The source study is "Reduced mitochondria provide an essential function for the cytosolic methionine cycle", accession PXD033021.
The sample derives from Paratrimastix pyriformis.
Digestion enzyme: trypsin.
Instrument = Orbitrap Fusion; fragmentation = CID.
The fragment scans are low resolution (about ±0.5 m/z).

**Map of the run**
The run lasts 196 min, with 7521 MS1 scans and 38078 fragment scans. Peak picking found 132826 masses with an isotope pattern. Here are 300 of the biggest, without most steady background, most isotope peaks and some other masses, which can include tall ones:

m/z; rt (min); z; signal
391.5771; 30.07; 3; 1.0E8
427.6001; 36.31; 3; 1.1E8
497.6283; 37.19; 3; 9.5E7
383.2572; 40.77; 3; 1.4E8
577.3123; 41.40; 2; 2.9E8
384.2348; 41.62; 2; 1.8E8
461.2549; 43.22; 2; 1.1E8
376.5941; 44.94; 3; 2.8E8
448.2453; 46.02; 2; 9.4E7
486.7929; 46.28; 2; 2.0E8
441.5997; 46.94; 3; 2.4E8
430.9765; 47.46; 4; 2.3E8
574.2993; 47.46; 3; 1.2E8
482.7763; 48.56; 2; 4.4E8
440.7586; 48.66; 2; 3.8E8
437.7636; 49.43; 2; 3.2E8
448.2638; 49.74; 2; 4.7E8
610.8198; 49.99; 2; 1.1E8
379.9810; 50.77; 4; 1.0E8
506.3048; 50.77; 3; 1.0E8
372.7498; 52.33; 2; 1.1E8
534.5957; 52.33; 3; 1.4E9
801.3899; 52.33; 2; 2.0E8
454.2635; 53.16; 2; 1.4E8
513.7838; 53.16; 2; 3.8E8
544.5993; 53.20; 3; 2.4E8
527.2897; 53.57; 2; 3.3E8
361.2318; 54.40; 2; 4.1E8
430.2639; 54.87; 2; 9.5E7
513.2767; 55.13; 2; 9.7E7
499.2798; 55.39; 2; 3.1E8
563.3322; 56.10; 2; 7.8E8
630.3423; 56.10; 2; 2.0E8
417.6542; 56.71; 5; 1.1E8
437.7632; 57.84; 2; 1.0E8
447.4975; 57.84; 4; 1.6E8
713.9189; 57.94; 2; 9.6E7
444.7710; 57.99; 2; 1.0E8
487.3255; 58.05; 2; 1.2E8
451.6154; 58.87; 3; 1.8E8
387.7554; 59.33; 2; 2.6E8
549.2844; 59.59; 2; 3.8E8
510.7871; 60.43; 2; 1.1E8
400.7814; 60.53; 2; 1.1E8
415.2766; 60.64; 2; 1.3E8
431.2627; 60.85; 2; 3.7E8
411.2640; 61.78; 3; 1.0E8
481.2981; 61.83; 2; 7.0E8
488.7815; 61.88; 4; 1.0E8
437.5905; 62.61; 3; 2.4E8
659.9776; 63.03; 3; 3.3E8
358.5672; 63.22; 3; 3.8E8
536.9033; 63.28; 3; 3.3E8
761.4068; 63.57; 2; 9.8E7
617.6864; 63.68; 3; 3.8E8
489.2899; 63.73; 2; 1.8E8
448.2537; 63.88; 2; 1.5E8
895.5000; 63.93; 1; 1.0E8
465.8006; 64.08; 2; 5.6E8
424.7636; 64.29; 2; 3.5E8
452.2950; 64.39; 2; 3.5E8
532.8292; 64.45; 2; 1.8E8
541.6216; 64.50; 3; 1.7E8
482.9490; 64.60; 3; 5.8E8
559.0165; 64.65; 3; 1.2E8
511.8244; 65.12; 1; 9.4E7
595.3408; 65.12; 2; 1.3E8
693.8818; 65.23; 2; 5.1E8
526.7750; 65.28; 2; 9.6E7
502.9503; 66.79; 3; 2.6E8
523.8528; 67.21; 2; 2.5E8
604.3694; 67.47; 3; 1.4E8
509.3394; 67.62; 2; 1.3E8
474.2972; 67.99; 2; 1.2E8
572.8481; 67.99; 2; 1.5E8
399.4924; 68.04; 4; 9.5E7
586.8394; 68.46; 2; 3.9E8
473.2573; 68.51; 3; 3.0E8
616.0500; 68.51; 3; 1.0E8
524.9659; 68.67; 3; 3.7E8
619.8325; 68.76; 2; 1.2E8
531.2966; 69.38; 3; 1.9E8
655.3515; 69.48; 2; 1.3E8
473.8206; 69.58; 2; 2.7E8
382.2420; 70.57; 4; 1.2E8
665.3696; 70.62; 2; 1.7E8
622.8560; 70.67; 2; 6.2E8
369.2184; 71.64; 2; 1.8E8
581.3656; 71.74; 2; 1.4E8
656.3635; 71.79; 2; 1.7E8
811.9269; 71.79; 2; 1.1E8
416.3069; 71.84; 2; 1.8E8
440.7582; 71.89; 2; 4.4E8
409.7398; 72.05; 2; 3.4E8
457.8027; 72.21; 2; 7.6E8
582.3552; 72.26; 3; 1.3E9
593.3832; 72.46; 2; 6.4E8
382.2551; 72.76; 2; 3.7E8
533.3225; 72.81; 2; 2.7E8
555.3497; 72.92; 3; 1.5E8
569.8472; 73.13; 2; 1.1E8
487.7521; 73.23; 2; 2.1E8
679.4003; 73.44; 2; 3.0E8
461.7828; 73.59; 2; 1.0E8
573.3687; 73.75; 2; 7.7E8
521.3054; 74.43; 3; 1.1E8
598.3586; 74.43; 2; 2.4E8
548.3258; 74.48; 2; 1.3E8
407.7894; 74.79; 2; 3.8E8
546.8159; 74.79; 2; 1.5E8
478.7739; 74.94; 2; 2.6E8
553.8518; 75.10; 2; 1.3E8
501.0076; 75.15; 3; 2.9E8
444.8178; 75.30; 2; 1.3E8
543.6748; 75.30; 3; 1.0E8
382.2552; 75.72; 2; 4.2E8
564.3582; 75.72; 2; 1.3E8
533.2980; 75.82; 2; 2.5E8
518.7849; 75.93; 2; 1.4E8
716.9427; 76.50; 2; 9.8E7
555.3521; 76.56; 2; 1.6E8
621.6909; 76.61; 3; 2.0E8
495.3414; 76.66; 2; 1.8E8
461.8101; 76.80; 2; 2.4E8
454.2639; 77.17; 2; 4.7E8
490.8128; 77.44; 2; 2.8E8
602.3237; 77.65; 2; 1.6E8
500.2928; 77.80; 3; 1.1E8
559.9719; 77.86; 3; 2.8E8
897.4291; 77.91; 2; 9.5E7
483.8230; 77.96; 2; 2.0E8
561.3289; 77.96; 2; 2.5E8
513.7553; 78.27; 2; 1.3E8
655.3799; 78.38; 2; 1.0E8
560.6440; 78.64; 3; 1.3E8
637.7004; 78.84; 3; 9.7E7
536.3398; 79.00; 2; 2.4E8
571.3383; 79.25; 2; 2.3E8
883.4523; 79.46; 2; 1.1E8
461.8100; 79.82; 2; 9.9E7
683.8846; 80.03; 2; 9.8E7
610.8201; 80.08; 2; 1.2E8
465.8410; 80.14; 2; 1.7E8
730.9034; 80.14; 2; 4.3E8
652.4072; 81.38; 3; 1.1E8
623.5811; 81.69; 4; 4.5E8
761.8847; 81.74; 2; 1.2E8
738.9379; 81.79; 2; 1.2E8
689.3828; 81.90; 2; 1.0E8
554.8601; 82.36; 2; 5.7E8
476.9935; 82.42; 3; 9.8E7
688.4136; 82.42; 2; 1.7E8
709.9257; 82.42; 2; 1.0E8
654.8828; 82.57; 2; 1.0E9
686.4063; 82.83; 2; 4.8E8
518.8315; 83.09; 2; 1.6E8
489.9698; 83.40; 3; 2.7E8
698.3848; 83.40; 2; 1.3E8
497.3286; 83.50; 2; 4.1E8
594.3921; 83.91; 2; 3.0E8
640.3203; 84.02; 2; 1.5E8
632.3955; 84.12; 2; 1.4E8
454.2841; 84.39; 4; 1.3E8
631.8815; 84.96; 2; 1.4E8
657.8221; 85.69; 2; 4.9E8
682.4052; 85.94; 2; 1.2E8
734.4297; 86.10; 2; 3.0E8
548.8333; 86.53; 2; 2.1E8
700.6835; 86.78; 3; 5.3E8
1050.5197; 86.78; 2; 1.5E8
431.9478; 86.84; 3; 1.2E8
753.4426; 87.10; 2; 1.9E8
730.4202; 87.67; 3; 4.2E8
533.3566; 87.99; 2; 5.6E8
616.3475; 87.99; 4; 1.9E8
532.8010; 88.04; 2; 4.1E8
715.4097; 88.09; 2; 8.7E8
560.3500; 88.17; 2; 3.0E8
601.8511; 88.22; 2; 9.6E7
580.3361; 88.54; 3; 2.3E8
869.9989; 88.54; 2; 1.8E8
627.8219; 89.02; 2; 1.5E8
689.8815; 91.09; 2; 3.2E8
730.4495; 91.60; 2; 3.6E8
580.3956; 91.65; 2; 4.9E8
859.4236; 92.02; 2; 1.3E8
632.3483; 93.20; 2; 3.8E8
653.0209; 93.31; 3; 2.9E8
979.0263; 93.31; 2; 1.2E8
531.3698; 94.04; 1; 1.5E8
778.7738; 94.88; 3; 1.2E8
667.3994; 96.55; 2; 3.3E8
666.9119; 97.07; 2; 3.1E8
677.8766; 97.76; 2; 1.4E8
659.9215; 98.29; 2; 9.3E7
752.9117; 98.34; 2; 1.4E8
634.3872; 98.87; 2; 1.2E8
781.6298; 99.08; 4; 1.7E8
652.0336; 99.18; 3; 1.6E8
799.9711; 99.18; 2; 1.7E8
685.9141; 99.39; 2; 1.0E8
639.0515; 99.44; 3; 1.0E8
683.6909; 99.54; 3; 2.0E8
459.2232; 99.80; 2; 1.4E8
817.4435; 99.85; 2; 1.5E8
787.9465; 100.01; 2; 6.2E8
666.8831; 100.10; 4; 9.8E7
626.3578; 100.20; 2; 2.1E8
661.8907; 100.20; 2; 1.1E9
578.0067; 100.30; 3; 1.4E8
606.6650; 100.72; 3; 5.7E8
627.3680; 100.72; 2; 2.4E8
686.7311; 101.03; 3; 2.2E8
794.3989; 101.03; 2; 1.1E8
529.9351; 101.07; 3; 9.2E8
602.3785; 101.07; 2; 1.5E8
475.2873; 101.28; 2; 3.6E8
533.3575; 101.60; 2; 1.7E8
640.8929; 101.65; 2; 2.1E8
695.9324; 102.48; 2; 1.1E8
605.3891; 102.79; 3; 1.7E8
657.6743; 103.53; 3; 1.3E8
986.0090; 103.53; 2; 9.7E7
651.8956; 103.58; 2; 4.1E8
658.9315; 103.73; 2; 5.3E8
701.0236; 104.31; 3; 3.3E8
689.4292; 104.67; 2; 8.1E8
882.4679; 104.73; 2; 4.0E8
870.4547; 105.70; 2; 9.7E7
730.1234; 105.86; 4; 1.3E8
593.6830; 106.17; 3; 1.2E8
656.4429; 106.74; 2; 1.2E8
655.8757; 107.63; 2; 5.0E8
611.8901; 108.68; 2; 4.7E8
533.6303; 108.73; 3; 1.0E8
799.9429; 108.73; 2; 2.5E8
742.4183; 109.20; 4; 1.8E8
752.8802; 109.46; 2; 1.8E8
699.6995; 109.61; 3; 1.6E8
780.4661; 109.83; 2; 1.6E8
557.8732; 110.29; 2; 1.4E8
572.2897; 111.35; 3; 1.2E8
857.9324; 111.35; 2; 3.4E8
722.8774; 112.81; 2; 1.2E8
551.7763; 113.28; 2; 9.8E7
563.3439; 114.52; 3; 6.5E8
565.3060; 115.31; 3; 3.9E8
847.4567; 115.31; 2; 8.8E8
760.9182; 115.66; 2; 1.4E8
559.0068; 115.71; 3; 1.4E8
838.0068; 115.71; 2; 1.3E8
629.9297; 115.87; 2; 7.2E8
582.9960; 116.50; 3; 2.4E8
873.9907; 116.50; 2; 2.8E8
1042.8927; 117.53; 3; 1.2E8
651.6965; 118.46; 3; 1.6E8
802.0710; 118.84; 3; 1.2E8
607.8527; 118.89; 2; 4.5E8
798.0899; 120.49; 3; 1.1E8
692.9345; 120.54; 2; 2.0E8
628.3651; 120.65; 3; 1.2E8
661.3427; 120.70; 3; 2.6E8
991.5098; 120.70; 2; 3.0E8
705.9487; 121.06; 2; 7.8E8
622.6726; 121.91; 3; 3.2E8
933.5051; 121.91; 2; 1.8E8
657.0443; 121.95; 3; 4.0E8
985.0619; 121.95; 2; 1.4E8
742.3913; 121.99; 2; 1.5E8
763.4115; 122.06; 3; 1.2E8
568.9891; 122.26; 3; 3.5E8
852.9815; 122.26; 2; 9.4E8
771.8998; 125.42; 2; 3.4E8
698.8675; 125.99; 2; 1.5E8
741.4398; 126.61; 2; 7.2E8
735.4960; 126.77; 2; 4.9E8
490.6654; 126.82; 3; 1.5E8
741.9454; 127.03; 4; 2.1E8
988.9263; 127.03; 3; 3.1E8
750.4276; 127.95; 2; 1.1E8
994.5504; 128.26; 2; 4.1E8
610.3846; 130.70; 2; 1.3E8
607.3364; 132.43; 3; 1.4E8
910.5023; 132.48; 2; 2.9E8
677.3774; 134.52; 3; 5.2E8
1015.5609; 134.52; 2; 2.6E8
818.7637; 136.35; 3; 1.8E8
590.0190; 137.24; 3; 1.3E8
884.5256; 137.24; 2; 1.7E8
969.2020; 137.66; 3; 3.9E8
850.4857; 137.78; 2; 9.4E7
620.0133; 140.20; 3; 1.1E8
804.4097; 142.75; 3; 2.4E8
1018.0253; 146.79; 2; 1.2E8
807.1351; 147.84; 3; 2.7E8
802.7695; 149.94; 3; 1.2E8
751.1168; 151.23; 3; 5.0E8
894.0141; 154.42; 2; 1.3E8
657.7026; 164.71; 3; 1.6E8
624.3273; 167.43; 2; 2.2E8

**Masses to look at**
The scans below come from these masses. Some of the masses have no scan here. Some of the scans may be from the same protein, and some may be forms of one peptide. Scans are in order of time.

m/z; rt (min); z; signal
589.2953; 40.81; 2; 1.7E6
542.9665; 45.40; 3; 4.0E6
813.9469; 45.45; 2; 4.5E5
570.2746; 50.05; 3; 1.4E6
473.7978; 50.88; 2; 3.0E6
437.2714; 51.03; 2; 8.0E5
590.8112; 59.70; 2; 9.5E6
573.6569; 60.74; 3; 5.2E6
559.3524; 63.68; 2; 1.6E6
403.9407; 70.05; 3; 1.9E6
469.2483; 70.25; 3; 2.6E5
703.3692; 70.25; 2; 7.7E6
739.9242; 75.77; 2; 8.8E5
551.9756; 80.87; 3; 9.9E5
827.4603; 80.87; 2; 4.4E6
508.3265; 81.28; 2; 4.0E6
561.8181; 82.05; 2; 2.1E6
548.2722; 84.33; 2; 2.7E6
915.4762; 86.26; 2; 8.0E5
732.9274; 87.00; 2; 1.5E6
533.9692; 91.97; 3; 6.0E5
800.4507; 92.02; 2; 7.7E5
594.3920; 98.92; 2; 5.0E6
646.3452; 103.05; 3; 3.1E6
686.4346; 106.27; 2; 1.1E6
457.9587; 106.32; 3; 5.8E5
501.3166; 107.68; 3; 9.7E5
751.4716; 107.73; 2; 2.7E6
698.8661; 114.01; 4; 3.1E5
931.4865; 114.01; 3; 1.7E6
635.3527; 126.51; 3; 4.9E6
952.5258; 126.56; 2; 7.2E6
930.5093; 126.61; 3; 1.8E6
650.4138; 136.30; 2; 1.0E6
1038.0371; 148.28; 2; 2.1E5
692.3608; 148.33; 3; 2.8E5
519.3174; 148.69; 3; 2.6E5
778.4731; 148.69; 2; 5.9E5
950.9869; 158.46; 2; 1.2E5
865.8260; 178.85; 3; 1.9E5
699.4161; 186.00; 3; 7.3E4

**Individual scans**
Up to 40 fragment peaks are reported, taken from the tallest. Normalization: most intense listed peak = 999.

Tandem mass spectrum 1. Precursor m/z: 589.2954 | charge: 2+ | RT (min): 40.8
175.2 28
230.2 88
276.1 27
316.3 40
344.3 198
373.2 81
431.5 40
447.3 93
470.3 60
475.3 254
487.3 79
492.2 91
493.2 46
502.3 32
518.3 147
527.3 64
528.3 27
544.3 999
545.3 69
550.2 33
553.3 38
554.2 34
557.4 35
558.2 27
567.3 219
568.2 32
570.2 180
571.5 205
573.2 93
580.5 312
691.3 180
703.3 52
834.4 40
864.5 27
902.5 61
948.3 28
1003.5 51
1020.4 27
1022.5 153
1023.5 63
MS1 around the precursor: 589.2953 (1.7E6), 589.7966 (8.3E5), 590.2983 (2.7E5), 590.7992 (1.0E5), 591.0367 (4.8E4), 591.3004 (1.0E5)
Peptide call: (tmt)-NMDTPNTR
Conf.: 0.80
Other candidates: n/a
From: Proteasome subunit beta type-7 (PAPYR_456, A0ABQ8V282), if the peptide is right
Annotated peaks:
175.2	y1
276.1	y2
316.3	a1
344.3	b1
373.2	y3-NH3
447.3	a2
470.3	y4-NH3
475.3	b2
487.3	y4
573.2	b3-NH3
580.5	p-H2O++
691.3	b4
703.3	y6
834.4	y7
902.5	b6
1003.5	b7

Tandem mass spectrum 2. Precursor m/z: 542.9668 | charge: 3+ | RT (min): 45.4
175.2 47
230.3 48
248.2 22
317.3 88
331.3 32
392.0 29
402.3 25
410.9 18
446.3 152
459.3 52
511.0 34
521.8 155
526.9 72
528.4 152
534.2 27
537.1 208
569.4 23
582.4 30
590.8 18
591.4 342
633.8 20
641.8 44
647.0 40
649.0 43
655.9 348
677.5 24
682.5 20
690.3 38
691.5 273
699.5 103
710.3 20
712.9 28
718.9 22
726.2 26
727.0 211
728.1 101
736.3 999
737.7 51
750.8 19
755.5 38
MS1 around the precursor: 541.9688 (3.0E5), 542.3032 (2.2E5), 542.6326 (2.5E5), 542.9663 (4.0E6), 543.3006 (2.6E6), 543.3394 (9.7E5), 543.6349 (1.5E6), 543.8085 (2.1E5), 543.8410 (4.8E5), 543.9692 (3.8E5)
Peptide call: (tmt)-TDK(tmt)NYTEAAR
Conf.: 0.99
Other candidates: n/a
From: N-terminal acetyltransferase A complex auxiliary subunit NAA15 (PAPYR_9584, A0ABQ8UAQ7)
Annotated peaks:
175.2	y1
317.3	y3
331.3	b1
402.3	b3++
446.3	y4 or b2
459.3	b4++
537.1	p-H2O+++
591.4	y8++ or b6++
649.0	y9++
655.9	b7++
691.5	b8++
710.3	y6
727.0	b9++

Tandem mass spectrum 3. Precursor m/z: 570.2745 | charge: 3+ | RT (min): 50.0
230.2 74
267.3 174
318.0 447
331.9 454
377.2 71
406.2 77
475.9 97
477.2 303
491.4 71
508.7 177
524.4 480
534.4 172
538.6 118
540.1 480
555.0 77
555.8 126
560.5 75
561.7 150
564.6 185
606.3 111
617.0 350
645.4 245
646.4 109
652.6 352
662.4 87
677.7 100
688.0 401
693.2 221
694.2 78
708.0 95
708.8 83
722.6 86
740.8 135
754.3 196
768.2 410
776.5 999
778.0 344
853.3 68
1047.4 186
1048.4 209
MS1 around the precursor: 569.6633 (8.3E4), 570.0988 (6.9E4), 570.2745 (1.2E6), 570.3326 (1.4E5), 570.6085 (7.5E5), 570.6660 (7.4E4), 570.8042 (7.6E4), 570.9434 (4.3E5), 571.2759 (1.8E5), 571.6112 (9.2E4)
Peptide call: (tmt)-FREPPC(cam)SEAAC(cam)R
Conf.: 0.99
Other candidates: n/a
From: Ion-transporting P-type ATPase (PAPYR_2775, A0ABQ8UP26)
Annotated peaks:
267.3	b2++
331.9	b3++
377.2	b1
406.2	y3
475.9	y8++
477.2	y4
508.7	b6++
524.4	y9++
564.6	p-H2O+++
606.3	y5
617.0	b8++
645.4	b3-NH3
646.4	b3-NH3 isotope
652.6	b9++
662.4	b3
688.0	b10++
693.2	y6
694.2	y6 isotope
768.2	b11++
853.3	y7
1047.4	y9

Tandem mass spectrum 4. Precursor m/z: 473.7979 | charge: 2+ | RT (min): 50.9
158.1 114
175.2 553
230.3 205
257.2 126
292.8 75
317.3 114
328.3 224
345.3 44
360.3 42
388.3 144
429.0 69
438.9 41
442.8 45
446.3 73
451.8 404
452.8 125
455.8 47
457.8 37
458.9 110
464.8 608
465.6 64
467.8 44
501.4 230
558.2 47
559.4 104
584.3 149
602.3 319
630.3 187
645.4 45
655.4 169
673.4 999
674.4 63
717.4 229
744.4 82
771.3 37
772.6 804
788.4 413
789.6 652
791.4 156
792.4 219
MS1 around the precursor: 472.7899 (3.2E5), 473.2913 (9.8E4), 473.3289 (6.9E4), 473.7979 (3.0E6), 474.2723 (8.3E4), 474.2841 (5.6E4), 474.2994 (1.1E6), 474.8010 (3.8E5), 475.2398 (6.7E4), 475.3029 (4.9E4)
Peptide call: (tmt)-SAITAVR
Conf.: 0.99
Other candidates: n/a
From: Ion-transporting P-type ATPase (PAPYR_2775, A0ABQ8UP26)
Annotated peaks:
158.1	y1-NH3
175.2	y1
257.2	y2-NH3
317.3	b1
328.3	y3-NH3
345.3	y3
360.3	a2
388.3	b2
446.3	y4
464.8	p-H2O++
501.4	b3
559.4	y5
602.3	b4
630.3	y6
645.4	a5
655.4	b5-H2O
673.4	b5
674.4	b5 isotope
772.6	b6

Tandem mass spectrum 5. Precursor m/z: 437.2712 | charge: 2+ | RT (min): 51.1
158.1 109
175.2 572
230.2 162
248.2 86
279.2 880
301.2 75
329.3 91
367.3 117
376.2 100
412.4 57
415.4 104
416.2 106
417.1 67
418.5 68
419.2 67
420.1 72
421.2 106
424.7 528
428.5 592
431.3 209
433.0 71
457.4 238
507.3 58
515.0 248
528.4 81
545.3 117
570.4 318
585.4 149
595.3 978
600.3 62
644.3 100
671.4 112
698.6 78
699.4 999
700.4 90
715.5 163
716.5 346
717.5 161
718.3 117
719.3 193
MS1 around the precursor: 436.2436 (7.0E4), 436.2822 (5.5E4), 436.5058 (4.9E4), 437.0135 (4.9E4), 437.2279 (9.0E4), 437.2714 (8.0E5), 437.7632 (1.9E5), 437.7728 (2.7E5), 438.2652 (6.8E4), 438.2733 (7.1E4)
Peptide call: none found

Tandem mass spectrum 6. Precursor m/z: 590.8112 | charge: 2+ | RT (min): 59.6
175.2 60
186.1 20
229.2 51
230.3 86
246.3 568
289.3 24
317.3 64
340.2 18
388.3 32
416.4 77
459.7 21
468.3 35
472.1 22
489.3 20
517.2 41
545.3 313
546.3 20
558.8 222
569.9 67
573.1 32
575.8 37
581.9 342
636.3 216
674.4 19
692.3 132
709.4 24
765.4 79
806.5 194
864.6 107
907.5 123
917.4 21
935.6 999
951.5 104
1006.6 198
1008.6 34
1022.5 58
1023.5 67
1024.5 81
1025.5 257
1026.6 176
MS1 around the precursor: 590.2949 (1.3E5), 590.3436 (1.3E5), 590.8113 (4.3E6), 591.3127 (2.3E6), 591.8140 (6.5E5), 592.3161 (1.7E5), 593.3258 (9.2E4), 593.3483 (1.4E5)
Peptide call: (tmt)-SVEFNEAR
Conf.: 0.99
Other candidates: n/a
From: Mitotic checkpoint protein BUB3.1 (PAPYR_1510, A0ABQ8UUT2)
Annotated peaks:
175.2	y1
229.2	y2-NH3
246.3	y2
289.3	a1
317.3	b1
388.3	a2
416.4	b2
489.3	y4
517.2	a3
545.3	b3
546.3	b3 isotope
581.9	p-H2O++
636.3	y5
674.4	b4-H2O
692.3	b4
765.4	y6
806.5	b5
864.6	y7
907.5	a6
917.4	b6-H2O
935.6	b6
1006.6	b7

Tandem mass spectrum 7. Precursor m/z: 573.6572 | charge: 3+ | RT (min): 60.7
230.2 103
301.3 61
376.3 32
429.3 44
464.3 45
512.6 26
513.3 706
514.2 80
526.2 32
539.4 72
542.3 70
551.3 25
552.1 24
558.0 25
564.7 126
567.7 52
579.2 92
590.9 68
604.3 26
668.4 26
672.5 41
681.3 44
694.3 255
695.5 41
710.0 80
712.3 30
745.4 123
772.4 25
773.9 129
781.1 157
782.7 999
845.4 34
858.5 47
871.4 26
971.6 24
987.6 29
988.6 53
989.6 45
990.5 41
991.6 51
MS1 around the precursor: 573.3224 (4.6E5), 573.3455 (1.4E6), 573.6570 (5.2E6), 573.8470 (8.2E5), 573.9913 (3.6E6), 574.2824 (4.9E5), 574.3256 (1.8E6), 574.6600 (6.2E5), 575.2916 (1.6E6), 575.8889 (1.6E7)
Peptide call: (tmt)-AYDDK(tmt)EYK(tmt)
Conf.: 0.99
Other candidates: n/a
From: N-terminal acetyltransferase A complex auxiliary subunit NAA15 (PAPYR_9584, A0ABQ8UAQ7)
Annotated peaks:
301.3	b1
376.3	y1
464.3	b2
513.3	y4++
526.2	b5++
539.4	y2
551.3	a3
579.2	b3
590.9	b6++
668.4	y3
672.5	b7++
694.3	b4
695.5	b4 isotope
710.0	y7++

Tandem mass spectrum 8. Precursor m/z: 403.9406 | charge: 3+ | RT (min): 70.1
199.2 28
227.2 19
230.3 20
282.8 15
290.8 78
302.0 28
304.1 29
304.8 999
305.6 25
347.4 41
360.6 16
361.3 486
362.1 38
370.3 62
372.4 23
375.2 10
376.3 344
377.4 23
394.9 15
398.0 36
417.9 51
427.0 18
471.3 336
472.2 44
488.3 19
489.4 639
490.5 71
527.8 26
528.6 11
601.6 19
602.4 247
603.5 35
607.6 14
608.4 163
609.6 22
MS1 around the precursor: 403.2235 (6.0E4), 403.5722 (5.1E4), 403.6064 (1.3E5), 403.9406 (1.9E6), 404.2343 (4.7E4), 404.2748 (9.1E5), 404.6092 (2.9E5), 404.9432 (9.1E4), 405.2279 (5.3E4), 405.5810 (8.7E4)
Peptide call: (tmt)-AAVHLLK(tmt)
Conf.: 0.90
Other candidates: (tmt)-AAVHLIK(tmt) (confidence 0.10)
Leucine and isoleucine cannot be told apart here.
From: Protein kinase domain-containing protein (PAPYR_8957, A0ABQ8UC94)
Annotated peaks (top candidate):
304.8	b4++
361.3	b5++
370.3	y4++
372.4	b2
376.3	y1
377.4	y1 isotope
417.9	b6++
471.3	b3
472.2	b3 isotope
489.4	y2
490.5	y2 isotope
602.4	y3
603.5	y3 isotope
608.4	b4

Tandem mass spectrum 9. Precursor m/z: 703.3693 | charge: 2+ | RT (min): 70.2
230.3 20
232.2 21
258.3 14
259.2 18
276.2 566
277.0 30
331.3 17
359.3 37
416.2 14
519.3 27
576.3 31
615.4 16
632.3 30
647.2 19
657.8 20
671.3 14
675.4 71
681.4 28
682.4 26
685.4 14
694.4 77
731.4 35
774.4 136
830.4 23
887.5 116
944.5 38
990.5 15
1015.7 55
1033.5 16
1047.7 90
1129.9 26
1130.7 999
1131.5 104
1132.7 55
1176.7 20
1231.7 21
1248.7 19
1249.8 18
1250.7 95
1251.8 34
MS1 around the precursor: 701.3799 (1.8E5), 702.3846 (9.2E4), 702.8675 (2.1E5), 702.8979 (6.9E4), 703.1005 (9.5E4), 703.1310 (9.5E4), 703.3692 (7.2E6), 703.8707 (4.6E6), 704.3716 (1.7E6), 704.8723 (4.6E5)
Peptide call: (tmt)-EGC(cam)VVLGADTR
Conf.: 0.99
Other candidates: n/a
From: Proteasome subunit beta type-7 (PAPYR_456, A0ABQ8V282)
Annotated peaks:
259.2	y2-NH3
276.2	y2
331.3	a1
359.3	b1
519.3	y5
576.3	b3
615.4	y6-NH3
632.3	y6
675.4	b4
694.4	p-H2O++
731.4	y7
774.4	b5
830.4	y8
887.5	b6
944.5	b7
1015.7	b8
1047.7	y10
1130.7	b9
1131.5	b9 isotope
1231.7	b10

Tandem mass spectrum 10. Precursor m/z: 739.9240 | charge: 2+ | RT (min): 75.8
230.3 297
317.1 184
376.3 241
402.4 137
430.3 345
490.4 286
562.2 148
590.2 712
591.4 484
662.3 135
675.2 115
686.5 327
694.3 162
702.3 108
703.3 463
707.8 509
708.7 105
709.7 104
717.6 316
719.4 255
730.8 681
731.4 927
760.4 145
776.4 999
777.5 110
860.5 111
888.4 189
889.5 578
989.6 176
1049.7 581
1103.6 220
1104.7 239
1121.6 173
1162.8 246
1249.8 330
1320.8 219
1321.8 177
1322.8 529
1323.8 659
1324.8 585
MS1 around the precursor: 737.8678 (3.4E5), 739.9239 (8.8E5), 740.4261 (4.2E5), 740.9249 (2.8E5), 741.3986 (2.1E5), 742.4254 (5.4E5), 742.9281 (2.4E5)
Peptide call: (tmt)-SLC(cam)LGQTNK(tmt)
Conf.: 0.99
Other candidates: n/a
From: Deoxynucleoside triphosphate triphosphohydrolase SAMHD1 (PAPYR_517, A0ABQ8UY94)
Annotated peaks:
317.1	b1
376.3	y1
402.4	a2
430.3	b2
490.4	y2
562.2	a3
590.2	b3
702.3	y4-NH3
703.3	b4
719.4	y4
730.8	p-H2O++
760.4	b5
776.4	y5
777.5	y5 isotope
860.5	a6
888.4	b6
889.5	y6
989.6	b7
1049.7	y7
1103.6	b8
1162.8	y8

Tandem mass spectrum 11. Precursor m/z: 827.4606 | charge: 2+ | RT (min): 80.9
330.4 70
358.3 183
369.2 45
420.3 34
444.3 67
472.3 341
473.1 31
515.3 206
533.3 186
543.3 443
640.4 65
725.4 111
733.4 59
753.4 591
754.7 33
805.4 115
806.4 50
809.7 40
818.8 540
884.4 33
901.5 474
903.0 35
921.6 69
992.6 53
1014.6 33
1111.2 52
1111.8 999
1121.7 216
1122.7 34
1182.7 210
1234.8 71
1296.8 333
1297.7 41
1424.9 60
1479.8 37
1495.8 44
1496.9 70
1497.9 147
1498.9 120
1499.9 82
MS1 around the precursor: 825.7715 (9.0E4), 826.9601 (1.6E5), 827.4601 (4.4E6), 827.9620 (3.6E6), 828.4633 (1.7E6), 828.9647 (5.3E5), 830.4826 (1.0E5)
Peptide call: (tmt)-QNAPIPAAEITSGR
Conf.: 0.99
Other candidates: n/a
From: OV-16 antigen (PAPYR_2988, A0ABQ8UNK3)
Annotated peaks:
330.4	a1
358.3	b1
420.3	y4
444.3	a2
472.3	b2
473.1	b2 isotope
515.3	a3 or y5-H2O
533.3	y5
543.3	b3
640.4	b4
725.4	a5
733.4	y7
753.4	b5
818.8	p-H2O++
884.4	y9-NH3
901.5	y9
921.6	b7
992.6	b8
1014.6	y10
1111.8	y11
1121.7	b9
1122.7	b9 isotope
1182.7	y12
1234.8	b10
1296.8	y13
1297.7	y13 isotope
1479.8	b13

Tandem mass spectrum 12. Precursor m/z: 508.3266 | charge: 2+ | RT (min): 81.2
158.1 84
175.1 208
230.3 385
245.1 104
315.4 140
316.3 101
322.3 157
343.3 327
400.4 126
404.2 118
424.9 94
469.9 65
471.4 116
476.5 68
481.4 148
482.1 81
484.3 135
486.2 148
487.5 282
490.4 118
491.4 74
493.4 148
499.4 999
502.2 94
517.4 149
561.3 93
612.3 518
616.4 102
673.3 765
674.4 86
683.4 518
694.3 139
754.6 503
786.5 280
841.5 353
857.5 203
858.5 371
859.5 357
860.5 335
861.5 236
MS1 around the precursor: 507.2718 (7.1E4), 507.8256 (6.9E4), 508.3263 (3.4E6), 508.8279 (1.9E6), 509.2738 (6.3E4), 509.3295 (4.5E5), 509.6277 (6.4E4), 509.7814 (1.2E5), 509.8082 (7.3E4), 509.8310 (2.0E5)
Peptide call: (tmt)-LGVLAASR
Conf.: 0.99
Other candidates: n/a
From: Uncharacterized protein (PAPYR_6531, A0ABQ8UEZ3)
Annotated peaks:
158.1	y1-NH3
175.1	y1
245.1	y2-NH3
315.4	a1
343.3	b1
400.4	b2
404.2	y4
471.4	a3
481.4	b3-H2O
517.4	y5
612.3	b4
616.4	y6
673.3	y7
674.4	y7 isotope
683.4	b5
754.6	b6
841.5	b7

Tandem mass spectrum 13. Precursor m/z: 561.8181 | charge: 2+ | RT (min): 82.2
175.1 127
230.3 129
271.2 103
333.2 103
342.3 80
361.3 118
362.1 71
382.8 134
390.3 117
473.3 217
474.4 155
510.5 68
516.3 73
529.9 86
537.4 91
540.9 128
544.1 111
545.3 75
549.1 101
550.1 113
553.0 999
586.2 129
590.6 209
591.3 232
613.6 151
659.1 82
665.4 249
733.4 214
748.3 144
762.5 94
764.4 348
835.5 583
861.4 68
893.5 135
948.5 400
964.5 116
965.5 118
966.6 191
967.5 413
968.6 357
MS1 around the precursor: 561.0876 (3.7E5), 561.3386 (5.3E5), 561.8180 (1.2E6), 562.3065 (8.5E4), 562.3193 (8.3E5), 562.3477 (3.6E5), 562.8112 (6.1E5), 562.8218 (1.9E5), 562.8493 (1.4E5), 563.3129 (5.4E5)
Peptide call: (tmt)-C(cam)FQVAIR
Conf.: 0.95
Other candidates: n/a
From: N-terminal acetyltransferase A complex auxiliary subunit NAA15 (PAPYR_9584, A0ABQ8UAQ7)
Annotated peaks:
175.1	y1
271.2	y2-NH3
342.3	y3-NH3
390.3	b1
537.4	b2
553.0	p-H2O++
665.4	b3
733.4	y6
764.4	b4
835.5	b5
948.5	b6

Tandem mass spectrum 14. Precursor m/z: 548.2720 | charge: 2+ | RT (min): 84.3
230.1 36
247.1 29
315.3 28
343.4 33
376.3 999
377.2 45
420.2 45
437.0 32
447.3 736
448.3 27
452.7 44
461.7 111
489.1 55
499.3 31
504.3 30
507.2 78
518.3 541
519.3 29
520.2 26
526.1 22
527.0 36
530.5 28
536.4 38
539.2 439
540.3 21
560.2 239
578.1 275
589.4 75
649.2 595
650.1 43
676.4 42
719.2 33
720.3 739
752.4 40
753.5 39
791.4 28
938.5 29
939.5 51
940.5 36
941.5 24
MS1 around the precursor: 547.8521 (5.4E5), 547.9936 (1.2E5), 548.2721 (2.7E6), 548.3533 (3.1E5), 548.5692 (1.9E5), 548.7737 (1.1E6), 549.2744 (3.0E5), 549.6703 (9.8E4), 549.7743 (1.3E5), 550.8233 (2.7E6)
Peptide call: (ac)-MMDSAAAK(tmt)
Conf.: 0.99
Other candidates: n/a
From: N-terminal acetyltransferase A complex auxiliary subunit NAA15 (PAPYR_9584, A0ABQ8UAQ7)
Annotated peaks:
376.3	y1
377.2	y1 isotope
420.2	b3
447.3	y2
448.3	y2 isotope
461.7	y7++
489.1	b4-H2O
507.2	b4
518.3	y3
519.3	y3 isotope
539.2	p-H2O++
560.2	b5-H2O
578.1	b5
589.4	y4
649.2	b6
650.1	b6 isotope
676.4	y5
720.3	b7
791.4	y6

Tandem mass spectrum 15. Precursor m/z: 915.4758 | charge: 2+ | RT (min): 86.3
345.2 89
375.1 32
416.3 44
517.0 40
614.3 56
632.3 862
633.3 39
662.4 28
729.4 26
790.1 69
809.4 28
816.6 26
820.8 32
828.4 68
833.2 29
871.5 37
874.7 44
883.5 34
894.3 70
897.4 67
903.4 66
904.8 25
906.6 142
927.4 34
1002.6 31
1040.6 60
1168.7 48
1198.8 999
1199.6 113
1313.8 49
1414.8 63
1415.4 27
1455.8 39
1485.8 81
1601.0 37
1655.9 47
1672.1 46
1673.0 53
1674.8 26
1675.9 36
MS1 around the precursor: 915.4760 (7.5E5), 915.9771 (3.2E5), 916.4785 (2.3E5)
Peptide call: (tmt)-DATDPVVLQSAEAER
Conf.: 0.99
Other candidates: n/a
From: Uncharacterized protein (PAPYR_4855, A0ABQ8UMS7)
Annotated peaks:
345.2	b1
375.1	y3
416.3	b2
614.3	b4-H2O
632.3	b4
633.3	b4 isotope
662.4	y6
729.4	b5
828.4	b6
903.4	y8
906.6	p-H2O++
927.4	b7
1002.6	y9
1040.6	b8
1168.7	b9
1198.8	y11
1199.6	y11 isotope
1313.8	y12
1414.8	y13
1455.8	b12
1485.8	y14
1655.9	b14

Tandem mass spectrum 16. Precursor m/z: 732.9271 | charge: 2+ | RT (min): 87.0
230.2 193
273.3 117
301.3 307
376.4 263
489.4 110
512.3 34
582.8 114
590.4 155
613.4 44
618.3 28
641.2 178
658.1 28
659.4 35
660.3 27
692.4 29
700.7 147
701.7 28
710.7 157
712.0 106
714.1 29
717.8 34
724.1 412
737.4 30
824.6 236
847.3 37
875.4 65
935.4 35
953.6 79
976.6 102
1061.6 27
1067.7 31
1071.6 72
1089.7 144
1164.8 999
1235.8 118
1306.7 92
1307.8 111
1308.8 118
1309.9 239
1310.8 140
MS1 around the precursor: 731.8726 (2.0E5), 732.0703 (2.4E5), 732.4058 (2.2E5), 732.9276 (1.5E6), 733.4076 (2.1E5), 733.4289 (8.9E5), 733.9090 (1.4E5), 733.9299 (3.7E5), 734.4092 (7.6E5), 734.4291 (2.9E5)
Peptide call: (tmt)-APNESFTIK(tmt)
Conf.: 0.99
Other candidates: n/a
From: Deoxynucleoside triphosphate triphosphohydrolase SAMHD1 (PAPYR_517, A0ABQ8UY94)
Annotated peaks:
273.3	a1
301.3	b1
376.4	y1
489.4	y2
512.3	b3
582.8	y8++
590.4	y3
613.4	a4
641.2	b4
724.1	p-H2O++
737.4	y4
824.6	y5
875.4	b6
935.4	y6-H2O
953.6	y6
976.6	b7
1061.6	a8
1067.7	y7
1071.6	b8-H2O
1089.7	b8
1164.8	y8

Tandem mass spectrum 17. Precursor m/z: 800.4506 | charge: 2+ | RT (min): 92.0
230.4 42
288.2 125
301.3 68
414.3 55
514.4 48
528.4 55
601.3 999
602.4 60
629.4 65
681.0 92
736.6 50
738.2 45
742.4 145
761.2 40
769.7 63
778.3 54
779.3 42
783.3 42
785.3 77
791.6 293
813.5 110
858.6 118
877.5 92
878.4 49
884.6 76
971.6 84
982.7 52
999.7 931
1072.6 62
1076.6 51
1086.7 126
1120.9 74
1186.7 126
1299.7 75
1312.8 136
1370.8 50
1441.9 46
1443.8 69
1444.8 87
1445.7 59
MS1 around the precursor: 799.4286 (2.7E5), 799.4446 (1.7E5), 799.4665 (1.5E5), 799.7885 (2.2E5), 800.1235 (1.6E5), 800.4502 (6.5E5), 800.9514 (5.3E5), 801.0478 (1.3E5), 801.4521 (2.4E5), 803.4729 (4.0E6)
Peptide call: (tmt)-AINTLAADSPEIR
Conf.: 0.99
Other candidates: n/a
From: Uncharacterized protein (PAPYR_4855, A0ABQ8UMS7)
Annotated peaks:
288.2	y2
301.3	b1
414.3	b2
514.4	y4
528.4	b3
601.3	y5
602.4	y5 isotope
629.4	b4
742.4	b5
791.6	p-H2O++
813.5	b6
858.6	y8
884.6	b7
971.6	y9
982.7	b8-NH3
999.7	b8
1072.6	y10
1086.7	b9
1186.7	y11
1299.7	y12
1312.8	b11

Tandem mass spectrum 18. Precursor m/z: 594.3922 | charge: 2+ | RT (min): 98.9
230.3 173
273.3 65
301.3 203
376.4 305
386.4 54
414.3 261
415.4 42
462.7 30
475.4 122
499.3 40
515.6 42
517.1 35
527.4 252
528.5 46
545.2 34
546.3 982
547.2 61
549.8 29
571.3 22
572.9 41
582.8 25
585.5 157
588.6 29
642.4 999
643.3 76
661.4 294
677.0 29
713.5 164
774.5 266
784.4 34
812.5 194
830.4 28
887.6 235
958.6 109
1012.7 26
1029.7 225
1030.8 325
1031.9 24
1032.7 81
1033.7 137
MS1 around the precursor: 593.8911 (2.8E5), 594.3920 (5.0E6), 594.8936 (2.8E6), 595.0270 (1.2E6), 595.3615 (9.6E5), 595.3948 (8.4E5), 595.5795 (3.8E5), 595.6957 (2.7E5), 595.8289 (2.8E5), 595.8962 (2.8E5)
Peptide call: (tmt)-ALLDAVK(tmt)
Conf.: 0.99
Other candidates: n/a
From: Ion-transporting P-type ATPase (PAPYR_2775, A0ABQ8UP26)
Annotated peaks:
273.3	a1
301.3	b1
376.4	y1
386.4	a2
414.3	b2
415.4	b2 isotope
475.4	y2
499.3	a3
527.4	b3
546.3	y3
547.2	y3 isotope
585.5	p-H2O++
642.4	b4
661.4	y4
713.5	b5
774.5	y5
812.5	b6
887.6	y6

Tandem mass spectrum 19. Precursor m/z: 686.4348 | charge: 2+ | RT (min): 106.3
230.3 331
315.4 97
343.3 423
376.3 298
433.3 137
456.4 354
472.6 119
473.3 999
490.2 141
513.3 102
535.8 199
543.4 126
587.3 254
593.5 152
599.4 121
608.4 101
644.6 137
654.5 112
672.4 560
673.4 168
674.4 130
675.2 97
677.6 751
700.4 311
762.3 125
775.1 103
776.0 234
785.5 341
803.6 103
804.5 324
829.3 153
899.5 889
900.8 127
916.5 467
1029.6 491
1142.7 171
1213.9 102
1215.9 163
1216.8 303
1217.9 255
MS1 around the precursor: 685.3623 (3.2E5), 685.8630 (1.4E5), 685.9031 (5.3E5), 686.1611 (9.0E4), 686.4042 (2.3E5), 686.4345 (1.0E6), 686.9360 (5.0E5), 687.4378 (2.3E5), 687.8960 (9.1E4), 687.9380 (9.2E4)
Peptide call: (tmt)-LLSELNPK(tmt)
Conf.: 0.99
Other candidates: n/a
From: Protein kinase domain-containing protein (PAPYR_8957, A0ABQ8UC94)
Annotated peaks:
343.3	b1
376.3	y1
456.4	b2
473.3	y2
543.4	b3
587.3	y3
654.5	b4-H2O
672.4	b4
673.4	b4 isotope
677.6	p-H2O++
700.4	y4
785.5	b5
829.3	y5
899.5	b6
916.5	y6
1029.6	y7

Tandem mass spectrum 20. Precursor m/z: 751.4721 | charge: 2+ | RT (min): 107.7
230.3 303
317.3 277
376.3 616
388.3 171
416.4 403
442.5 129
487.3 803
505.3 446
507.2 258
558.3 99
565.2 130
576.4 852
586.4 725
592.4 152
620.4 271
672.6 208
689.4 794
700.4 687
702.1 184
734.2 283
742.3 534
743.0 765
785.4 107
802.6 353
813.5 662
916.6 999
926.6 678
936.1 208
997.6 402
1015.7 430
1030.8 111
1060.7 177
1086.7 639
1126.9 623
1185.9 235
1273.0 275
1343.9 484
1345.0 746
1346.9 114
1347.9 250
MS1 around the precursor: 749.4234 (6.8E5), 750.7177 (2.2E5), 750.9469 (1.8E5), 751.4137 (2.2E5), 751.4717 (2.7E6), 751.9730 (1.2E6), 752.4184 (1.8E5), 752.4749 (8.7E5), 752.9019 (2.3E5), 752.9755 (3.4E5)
Peptide call: (tmt)-SVAVNLLAEK(tmt)
Conf.: 0.99
Other candidates: n/a
From: Ion-transporting P-type ATPase (PAPYR_2775, A0ABQ8UP26)
Annotated peaks:
317.3	b1
376.3	y1
388.3	a2
416.4	b2
487.3	b3
505.3	y2
558.3	y3-H2O or a4
576.4	y3
586.4	b4
689.4	y4
700.4	b5
742.3	p-H2O++
802.6	y5
813.5	b6
916.6	y6
926.6	b7
997.6	b8
1015.7	y7
1086.7	y8
1185.9	y9

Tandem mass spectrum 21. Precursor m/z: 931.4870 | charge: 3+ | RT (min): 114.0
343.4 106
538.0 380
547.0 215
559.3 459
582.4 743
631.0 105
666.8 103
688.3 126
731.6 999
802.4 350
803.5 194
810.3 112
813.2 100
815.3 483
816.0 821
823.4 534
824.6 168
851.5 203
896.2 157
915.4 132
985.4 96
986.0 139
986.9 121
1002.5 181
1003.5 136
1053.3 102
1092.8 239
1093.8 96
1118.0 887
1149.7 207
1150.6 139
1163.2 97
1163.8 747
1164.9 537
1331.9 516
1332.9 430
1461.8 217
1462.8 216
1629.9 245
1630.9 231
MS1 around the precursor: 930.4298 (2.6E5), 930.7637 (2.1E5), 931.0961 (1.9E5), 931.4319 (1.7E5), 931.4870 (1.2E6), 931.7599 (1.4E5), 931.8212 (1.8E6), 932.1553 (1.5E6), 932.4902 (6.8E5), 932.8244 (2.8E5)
Peptide call: (tmt)-LPTGPQPTAAPAPGSAFSINEPASER
Conf.: 0.90
Other candidates: n/a
From: Ion-transporting P-type ATPase (PAPYR_2775, A0ABQ8UP26)
Annotated peaks:
343.4	b1
547.0	b9++
559.3	y5
582.4	b10++
631.0	b11++
688.3	y6
731.6	y14++
802.4	y7
803.5	y7 isotope
815.3	y16++
823.4	b6
896.2	b17++
915.4	y8
985.4	y20++ or y9-NH3
1002.5	y9
1003.5	y9 isotope
1053.3	b20++
1092.8	b9
1093.8	b9 isotope
1118.0	b21++
1149.7	y10
1150.6	y10 isotope
1163.8	b10
1164.9	b10 isotope
1331.9	b12
1332.9	b12 isotope
1461.8	y14
1462.8	y14 isotope
1629.9	y16
1630.9	y16 isotope

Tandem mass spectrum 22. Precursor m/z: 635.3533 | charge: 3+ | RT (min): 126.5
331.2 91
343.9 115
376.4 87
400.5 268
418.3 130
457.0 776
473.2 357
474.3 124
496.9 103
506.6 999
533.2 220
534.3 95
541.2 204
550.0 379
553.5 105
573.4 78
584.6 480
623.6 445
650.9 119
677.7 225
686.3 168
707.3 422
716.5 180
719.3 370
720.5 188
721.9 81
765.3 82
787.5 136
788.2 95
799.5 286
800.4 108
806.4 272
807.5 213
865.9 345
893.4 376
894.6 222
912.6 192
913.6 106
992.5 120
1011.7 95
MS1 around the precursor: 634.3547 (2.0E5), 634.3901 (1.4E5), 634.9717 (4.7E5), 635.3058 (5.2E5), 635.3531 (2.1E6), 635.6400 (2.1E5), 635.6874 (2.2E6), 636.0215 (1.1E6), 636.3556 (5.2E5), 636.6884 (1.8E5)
Peptide call: (tmt)-TQNLLLVSSWDSGVR
Conf.: 0.99
Other candidates: n/a
From: Mitotic checkpoint protein BUB3.1 (PAPYR_1510, A0ABQ8UUT2)
Annotated peaks:
331.2	y3 or b1
418.3	y4
457.0	b6++
496.9	y9++
506.6	b7++
533.2	y5
534.3	y5 isotope
550.0	b8++
553.5	y10++
573.4	b3
584.6	b9-H2O++
686.3	b4 or b10++
719.3	y6
720.5	y6 isotope
787.5	y14++ or b12++
799.5	b5
800.4	b5 isotope
806.4	y7
865.9	b14++
893.4	y8
912.6	b6
913.6	b6 isotope
992.5	y9
1011.7	b7

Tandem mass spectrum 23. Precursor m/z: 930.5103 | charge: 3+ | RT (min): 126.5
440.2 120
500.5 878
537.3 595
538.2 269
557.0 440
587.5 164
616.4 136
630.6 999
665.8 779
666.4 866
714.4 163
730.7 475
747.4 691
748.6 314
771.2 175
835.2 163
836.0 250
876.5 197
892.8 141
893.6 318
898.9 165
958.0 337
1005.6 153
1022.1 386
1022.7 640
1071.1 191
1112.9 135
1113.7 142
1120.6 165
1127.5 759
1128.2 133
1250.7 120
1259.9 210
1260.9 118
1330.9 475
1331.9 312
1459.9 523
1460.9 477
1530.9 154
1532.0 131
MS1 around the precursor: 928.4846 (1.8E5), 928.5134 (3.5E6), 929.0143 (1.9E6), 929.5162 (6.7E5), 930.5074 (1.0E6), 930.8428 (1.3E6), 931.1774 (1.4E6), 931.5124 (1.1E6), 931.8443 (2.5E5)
Peptide call: (tmt)-K(tmt)PAEDLFAPLEDEEPLPPPAR
Conf.: 0.99
Other candidates: n/a
From: Uncharacterized protein (PAPYR_6531, A0ABQ8UEZ3)
Annotated peaks:
440.2	y4
500.5	b5++
537.3	y5
538.2	y5 isotope
557.0	b6++
587.5	b1
616.4	y11-H2O++
630.6	b7++
666.4	b8++ or b2-H2O
714.4	b9++
730.7	y13++
747.4	y7
748.6	y7 isotope
771.2	b10++
876.5	y8
892.8	b12++
958.0	b13++
1005.6	y9
1022.1	b14++
1112.9	b6
1120.6	y10
1127.5	b16++
1259.9	b7
1260.9	b7 isotope
1330.9	b8
1331.9	b8 isotope
1459.9	y13
1460.9	y13 isotope
1530.9	y14
1532.0	y14 isotope

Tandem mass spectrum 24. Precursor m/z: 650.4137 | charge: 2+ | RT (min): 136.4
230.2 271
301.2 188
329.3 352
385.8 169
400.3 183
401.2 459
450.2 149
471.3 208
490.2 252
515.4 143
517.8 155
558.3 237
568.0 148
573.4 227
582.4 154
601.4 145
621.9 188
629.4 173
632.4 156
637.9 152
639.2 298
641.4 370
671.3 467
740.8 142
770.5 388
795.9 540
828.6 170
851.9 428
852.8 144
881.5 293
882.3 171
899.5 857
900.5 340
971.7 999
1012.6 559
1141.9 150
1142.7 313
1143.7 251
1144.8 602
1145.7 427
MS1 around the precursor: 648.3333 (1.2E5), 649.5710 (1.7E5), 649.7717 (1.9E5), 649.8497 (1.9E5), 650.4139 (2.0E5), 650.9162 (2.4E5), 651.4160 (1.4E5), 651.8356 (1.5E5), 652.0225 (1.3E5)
Peptide call: (tmt)-VAASLVELLR
Conf.: 0.99
Other candidates: n/a
From: Uncharacterized protein (PAPYR_4855, A0ABQ8UMS7)
Annotated peaks:
301.2	a1
329.3	b1
400.3	b2
401.2	y3
471.3	b3
558.3	b4
629.4	y5
641.4	p-H2O++
671.3	b5
770.5	b6
881.5	b7-H2O
899.5	b7
971.7	y9
1012.6	b8

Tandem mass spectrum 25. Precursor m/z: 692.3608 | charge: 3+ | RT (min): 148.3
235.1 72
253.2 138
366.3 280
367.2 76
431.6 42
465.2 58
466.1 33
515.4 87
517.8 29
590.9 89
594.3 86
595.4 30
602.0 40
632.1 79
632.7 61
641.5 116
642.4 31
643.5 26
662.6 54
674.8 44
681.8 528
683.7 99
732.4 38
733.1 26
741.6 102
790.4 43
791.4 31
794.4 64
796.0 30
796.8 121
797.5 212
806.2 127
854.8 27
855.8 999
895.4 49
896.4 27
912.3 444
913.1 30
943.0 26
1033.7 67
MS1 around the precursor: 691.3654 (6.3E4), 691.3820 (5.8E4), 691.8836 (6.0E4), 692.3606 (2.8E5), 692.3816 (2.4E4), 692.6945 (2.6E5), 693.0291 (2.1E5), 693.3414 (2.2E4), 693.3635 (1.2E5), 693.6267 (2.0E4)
Peptide call: (tmt)-DAVFQAGDFTVTEVLPH
Conf.: 0.99
Other candidates: n/a
From: Ion-transporting P-type ATPase (PAPYR_2775, A0ABQ8UP26)
Annotated peaks:
235.1	y2-H2O
253.2	y2
366.3	y3
367.2	y3 isotope
465.2	y4
515.4	b3
590.9	b9++
594.3	y5
595.4	y5 isotope
641.5	b10++
662.6	b4
681.8	b11-H2O++
732.4	b12-H2O++
741.6	b12++
790.4	b5
794.4	y7
806.2	b13++
855.8	b14++
895.4	y8
896.4	y8 isotope
912.3	b15++
1033.7	b8

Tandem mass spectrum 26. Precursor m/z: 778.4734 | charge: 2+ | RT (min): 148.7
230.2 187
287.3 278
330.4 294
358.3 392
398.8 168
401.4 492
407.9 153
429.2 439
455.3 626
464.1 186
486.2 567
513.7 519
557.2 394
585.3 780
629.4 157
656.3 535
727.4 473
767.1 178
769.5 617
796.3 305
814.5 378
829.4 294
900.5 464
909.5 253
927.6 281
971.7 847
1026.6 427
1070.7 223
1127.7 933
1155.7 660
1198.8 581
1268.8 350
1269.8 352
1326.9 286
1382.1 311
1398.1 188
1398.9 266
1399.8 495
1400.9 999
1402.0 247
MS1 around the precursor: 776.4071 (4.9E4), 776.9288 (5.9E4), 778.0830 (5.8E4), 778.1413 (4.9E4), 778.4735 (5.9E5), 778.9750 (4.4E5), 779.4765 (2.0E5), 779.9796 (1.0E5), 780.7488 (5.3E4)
Relative to scan 24, this peptide measures about 256.12 Da heavier. Shared peaks include that scan's y5 and y9. Moved by the same mass: scan 24's b1 to 585.3 (b5 here), b2 to 656.3 (b6 here), b3 to 727.4 (b7 here), b4 to 814.5 (b8 here), b5 to 927.6 (b9 here).
Peptide call: (tmt)-GAAGVAASLVELLR
Conf.: 0.99
Other candidates: n/a
From: Uncharacterized protein (PAPYR_4855, A0ABQ8UMS7)
Annotated peaks:
287.3	b1
330.4	a2
358.3	b2
401.4	y3 or a3
429.2	b3
486.2	b4
585.3	b5
629.4	y5
656.3	b6
727.4	b7
769.5	p-H2O++
814.5	b8
829.4	y7
900.5	y8
909.5	b9-H2O
927.6	b9
971.7	y9
1026.6	b10
1070.7	y10
1127.7	y11
1155.7	b11
1198.8	y12
1268.8	b12
1269.8	y13
1382.1	b13

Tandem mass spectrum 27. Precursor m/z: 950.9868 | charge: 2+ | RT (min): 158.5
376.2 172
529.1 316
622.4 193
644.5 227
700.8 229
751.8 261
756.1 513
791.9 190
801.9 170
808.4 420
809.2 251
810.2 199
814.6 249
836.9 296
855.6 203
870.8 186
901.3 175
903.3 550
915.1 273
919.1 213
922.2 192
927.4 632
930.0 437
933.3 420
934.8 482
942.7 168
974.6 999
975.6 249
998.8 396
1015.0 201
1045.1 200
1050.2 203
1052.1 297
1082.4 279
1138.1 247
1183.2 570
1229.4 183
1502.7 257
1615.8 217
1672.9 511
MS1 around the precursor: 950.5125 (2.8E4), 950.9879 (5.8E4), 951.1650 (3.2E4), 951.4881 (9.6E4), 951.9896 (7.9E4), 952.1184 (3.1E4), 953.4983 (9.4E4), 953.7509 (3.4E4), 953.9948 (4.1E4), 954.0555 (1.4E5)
Peptide call: (tmt)-DNPSLFAPC(cam)AEALGPL
Conf.: 0.90
Other candidates: n/a
From: Uncharacterized protein (PAPYR_4855, A0ABQ8UMS7)
Annotated peaks:
903.3	b6
927.4	y9
974.6	b7
975.6	b7 isotope
998.8	y10
1502.7	b12
1615.8	b13
1672.9	b14

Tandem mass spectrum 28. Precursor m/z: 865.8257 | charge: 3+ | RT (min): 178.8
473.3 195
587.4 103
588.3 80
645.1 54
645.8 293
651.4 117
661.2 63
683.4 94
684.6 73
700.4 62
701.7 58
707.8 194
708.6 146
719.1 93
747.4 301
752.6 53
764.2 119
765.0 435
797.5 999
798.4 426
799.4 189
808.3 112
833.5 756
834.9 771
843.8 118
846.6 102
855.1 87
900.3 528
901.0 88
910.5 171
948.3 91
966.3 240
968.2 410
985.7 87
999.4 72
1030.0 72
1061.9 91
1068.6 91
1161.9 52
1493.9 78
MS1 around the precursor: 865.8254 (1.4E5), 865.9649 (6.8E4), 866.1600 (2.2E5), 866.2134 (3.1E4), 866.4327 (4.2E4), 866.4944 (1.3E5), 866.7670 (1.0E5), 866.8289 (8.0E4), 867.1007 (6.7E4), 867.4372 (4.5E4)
Peptide call: (tmt)-LQVIYPDADGLLSALPPDLLSR
Conf.: 0.90
Other candidates: n/a
From: Deoxynucleoside triphosphate triphosphohydrolase SAMHD1 (PAPYR_517, A0ABQ8UY94)
Annotated peaks:
651.4	b10++
683.4	b4
700.4	y6
707.8	b11++
797.5	y7
798.4	y7 isotope
808.3	b13++
843.8	b14++
846.6	b5
900.3	b15++
910.5	y8
1068.6	y10

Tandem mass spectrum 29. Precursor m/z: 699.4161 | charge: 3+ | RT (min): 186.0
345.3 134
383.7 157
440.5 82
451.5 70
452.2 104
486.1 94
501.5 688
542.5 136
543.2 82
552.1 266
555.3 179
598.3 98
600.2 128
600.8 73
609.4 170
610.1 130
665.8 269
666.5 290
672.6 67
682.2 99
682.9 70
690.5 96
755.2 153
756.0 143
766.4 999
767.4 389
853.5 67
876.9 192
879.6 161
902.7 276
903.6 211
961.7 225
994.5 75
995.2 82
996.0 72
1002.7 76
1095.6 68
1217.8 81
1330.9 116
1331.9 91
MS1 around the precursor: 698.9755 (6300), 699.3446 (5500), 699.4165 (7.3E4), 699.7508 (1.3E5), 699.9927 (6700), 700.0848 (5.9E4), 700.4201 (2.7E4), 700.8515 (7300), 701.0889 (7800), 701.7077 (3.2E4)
Peptide call: (tmt)-IDLALFVTDLPNPIGLR
Conf.: 0.99
Other candidates: n/a
From: Deoxynucleoside triphosphate triphosphohydrolase SAMHD1 (PAPYR_517, A0ABQ8UY94)
Annotated peaks:
345.3	y3
383.7	y7++
501.5	b7++
552.1	b8++
555.3	y5
598.3	y11++
609.4	b9++
665.8	b10++
766.4	y7
767.4	y7 isotope
876.9	b14++
879.6	y8
902.7	b6
961.7	b16++
994.5	y9
1095.6	y10
1217.8	b9
1330.9	b10
1331.9	b10 isotope

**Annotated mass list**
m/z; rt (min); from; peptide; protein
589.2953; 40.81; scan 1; (tmt)-NMDTPNTR (uncertain); Proteasome subunit beta type-7 (A0ABQ8V282), if the peptide is right
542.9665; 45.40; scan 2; (tmt)-TDK(tmt)NYTEAAR; N-terminal acetyltransferase A complex auxiliary subunit NAA15 (A0ABQ8UAQ7)
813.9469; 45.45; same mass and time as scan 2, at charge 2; (tmt)-TDK(tmt)NYTEAAR; N-terminal acetyltransferase A complex auxiliary subunit NAA15 (A0ABQ8UAQ7)
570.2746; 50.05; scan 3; (tmt)-FREPPC(cam)SEAAC(cam)R; Ion-transporting P-type ATPase (A0ABQ8UP26)
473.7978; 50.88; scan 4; (tmt)-SAITAVR; Ion-transporting P-type ATPase (A0ABQ8UP26)
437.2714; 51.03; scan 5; unknown; -
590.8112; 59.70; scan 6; (tmt)-SVEFNEAR; Mitotic checkpoint protein BUB3.1 (A0ABQ8UUT2)
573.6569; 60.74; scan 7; (tmt)-AYDDK(tmt)EYK(tmt); N-terminal acetyltransferase A complex auxiliary subunit NAA15 (A0ABQ8UAQ7)
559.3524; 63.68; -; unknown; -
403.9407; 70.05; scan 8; (tmt)-AAVHLLK(tmt); Protein kinase domain-containing protein (A0ABQ8UC94)
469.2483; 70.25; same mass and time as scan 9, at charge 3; (tmt)-EGC(cam)VVLGADTR; Proteasome subunit beta type-7 (A0ABQ8V282)
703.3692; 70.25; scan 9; (tmt)-EGC(cam)VVLGADTR; Proteasome subunit beta type-7 (A0ABQ8V282)
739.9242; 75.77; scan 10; (tmt)-SLC(cam)LGQTNK(tmt); Deoxynucleoside triphosphate triphosphohydrolase SAMHD1 (A0ABQ8UY94)
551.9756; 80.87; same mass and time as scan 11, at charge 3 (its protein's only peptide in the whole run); (tmt)-QNAPIPAAEITSGR; OV-16 antigen (A0ABQ8UNK3) (rests on one peptide)
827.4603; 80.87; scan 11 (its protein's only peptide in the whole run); (tmt)-QNAPIPAAEITSGR; OV-16 antigen (A0ABQ8UNK3) (rests on one peptide)
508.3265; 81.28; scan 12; (tmt)-LGVLAASR; Uncharacterized protein (A0ABQ8UEZ3)
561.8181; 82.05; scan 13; (tmt)-C(cam)FQVAIR; N-terminal acetyltransferase A complex auxiliary subunit NAA15 (A0ABQ8UAQ7)
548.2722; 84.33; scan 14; (ac)-MMDSAAAK(tmt); N-terminal acetyltransferase A complex auxiliary subunit NAA15 (A0ABQ8UAQ7)
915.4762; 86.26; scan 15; (tmt)-DATDPVVLQSAEAER; Uncharacterized protein (A0ABQ8UMS7)
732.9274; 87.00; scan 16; (tmt)-APNESFTIK(tmt); Deoxynucleoside triphosphate triphosphohydrolase SAMHD1 (A0ABQ8UY94)
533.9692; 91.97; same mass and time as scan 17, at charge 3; (tmt)-AINTLAADSPEIR; Uncharacterized protein (A0ABQ8UMS7)
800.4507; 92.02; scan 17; (tmt)-AINTLAADSPEIR; Uncharacterized protein (A0ABQ8UMS7)
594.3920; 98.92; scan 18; (tmt)-ALLDAVK(tmt); Ion-transporting P-type ATPase (A0ABQ8UP26)
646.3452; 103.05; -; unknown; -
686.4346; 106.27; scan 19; (tmt)-LLSELNPK(tmt); Protein kinase domain-containing protein (A0ABQ8UC94)
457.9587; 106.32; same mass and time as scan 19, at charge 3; (tmt)-LLSELNPK(tmt); Protein kinase domain-containing protein (A0ABQ8UC94)
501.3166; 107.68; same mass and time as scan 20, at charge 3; (tmt)-SVAVNLLAEK(tmt); Ion-transporting P-type ATPase (A0ABQ8UP26)
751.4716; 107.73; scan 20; (tmt)-SVAVNLLAEK(tmt); Ion-transporting P-type ATPase (A0ABQ8UP26)
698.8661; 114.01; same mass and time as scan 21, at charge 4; (tmt)-LPTGPQPTAAPAPGSAFSINEPASER; Ion-transporting P-type ATPase (A0ABQ8UP26)
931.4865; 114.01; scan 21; (tmt)-LPTGPQPTAAPAPGSAFSINEPASER; Ion-transporting P-type ATPase (A0ABQ8UP26)
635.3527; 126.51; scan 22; (tmt)-TQNLLLVSSWDSGVR; Mitotic checkpoint protein BUB3.1 (A0ABQ8UUT2)
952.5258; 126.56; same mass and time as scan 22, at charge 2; (tmt)-TQNLLLVSSWDSGVR; Mitotic checkpoint protein BUB3.1 (A0ABQ8UUT2)
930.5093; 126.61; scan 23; (tmt)-K(tmt)PAEDLFAPLEDEEPLPPPAR; Uncharacterized protein (A0ABQ8UEZ3)
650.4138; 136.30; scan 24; (tmt)-VAASLVELLR; Uncharacterized protein (A0ABQ8UMS7)
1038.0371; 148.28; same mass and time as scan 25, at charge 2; (tmt)-DAVFQAGDFTVTEVLPH; Ion-transporting P-type ATPase (A0ABQ8UP26)
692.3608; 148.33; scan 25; (tmt)-DAVFQAGDFTVTEVLPH; Ion-transporting P-type ATPase (A0ABQ8UP26)
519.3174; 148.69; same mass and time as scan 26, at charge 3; (tmt)-GAAGVAASLVELLR; Uncharacterized protein (A0ABQ8UMS7)
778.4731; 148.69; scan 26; (tmt)-GAAGVAASLVELLR; Uncharacterized protein (A0ABQ8UMS7)
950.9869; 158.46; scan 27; (tmt)-DNPSLFAPC(cam)AEALGPL; Uncharacterized protein (A0ABQ8UMS7)
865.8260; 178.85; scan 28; (tmt)-LQVIYPDADGLLSALPPDLLSR; Deoxynucleoside triphosphate triphosphohydrolase SAMHD1 (A0ABQ8UY94)
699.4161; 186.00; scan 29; (tmt)-IDLALFVTDLPNPIGLR; Deoxynucleoside triphosphate triphosphohydrolase SAMHD1 (A0ABQ8UY94)

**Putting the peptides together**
- Scans 2, 7, 13 and 14: 4 peptides of N-terminal acetyltransferase A complex auxiliary subunit NAA15 (PAPYR_9584, A0ABQ8UAQ7). These scans cover residues 1-8, 23-30 and 96-112 of its 982 residues.
- Scans 3, 4, 18, 20, 21 and 25: 6 peptides of Ion-transporting P-type ATPase (PAPYR_2775, A0ABQ8UP26). These scans cover residues 93-104, 298-314, 479-488, 499-505, 599-605 and 1371-1396 of its 1404 residues.
- Scans 6 and 22: 2 peptides of Mitotic checkpoint protein BUB3.1 (PAPYR_1510, A0ABQ8UUT2). These scans cover residues 22-36 and 97-104 of its 412 residues.
- Scans 8 and 19: 2 peptides of Protein kinase domain-containing protein (PAPYR_8957, A0ABQ8UC94). These scans cover residues 194-201 and 474-480 of its 786 residues.
- Scans 10, 16, 28 and 29: 4 peptides of Deoxynucleoside triphosphate triphosphohydrolase SAMHD1 (PAPYR_517, A0ABQ8UY94). These scans cover residues 441-449, 1006-1027, 1170-1186 and 1267-1275 of its 1389 residues.
- Scans 12 and 23: 2 peptides of Uncharacterized protein (PAPYR_6531, A0ABQ8UEZ3). These scans cover residues 290-310 and 896-903 of its 968 residues.
- Scans 15, 17, 24, 26 and 27: 5 peptides of Uncharacterized protein (PAPYR_4855, A0ABQ8UMS7). These scans cover residues 82-96, 257-266, 412-427, 542-555 and 1002-1014 of its 1039 residues.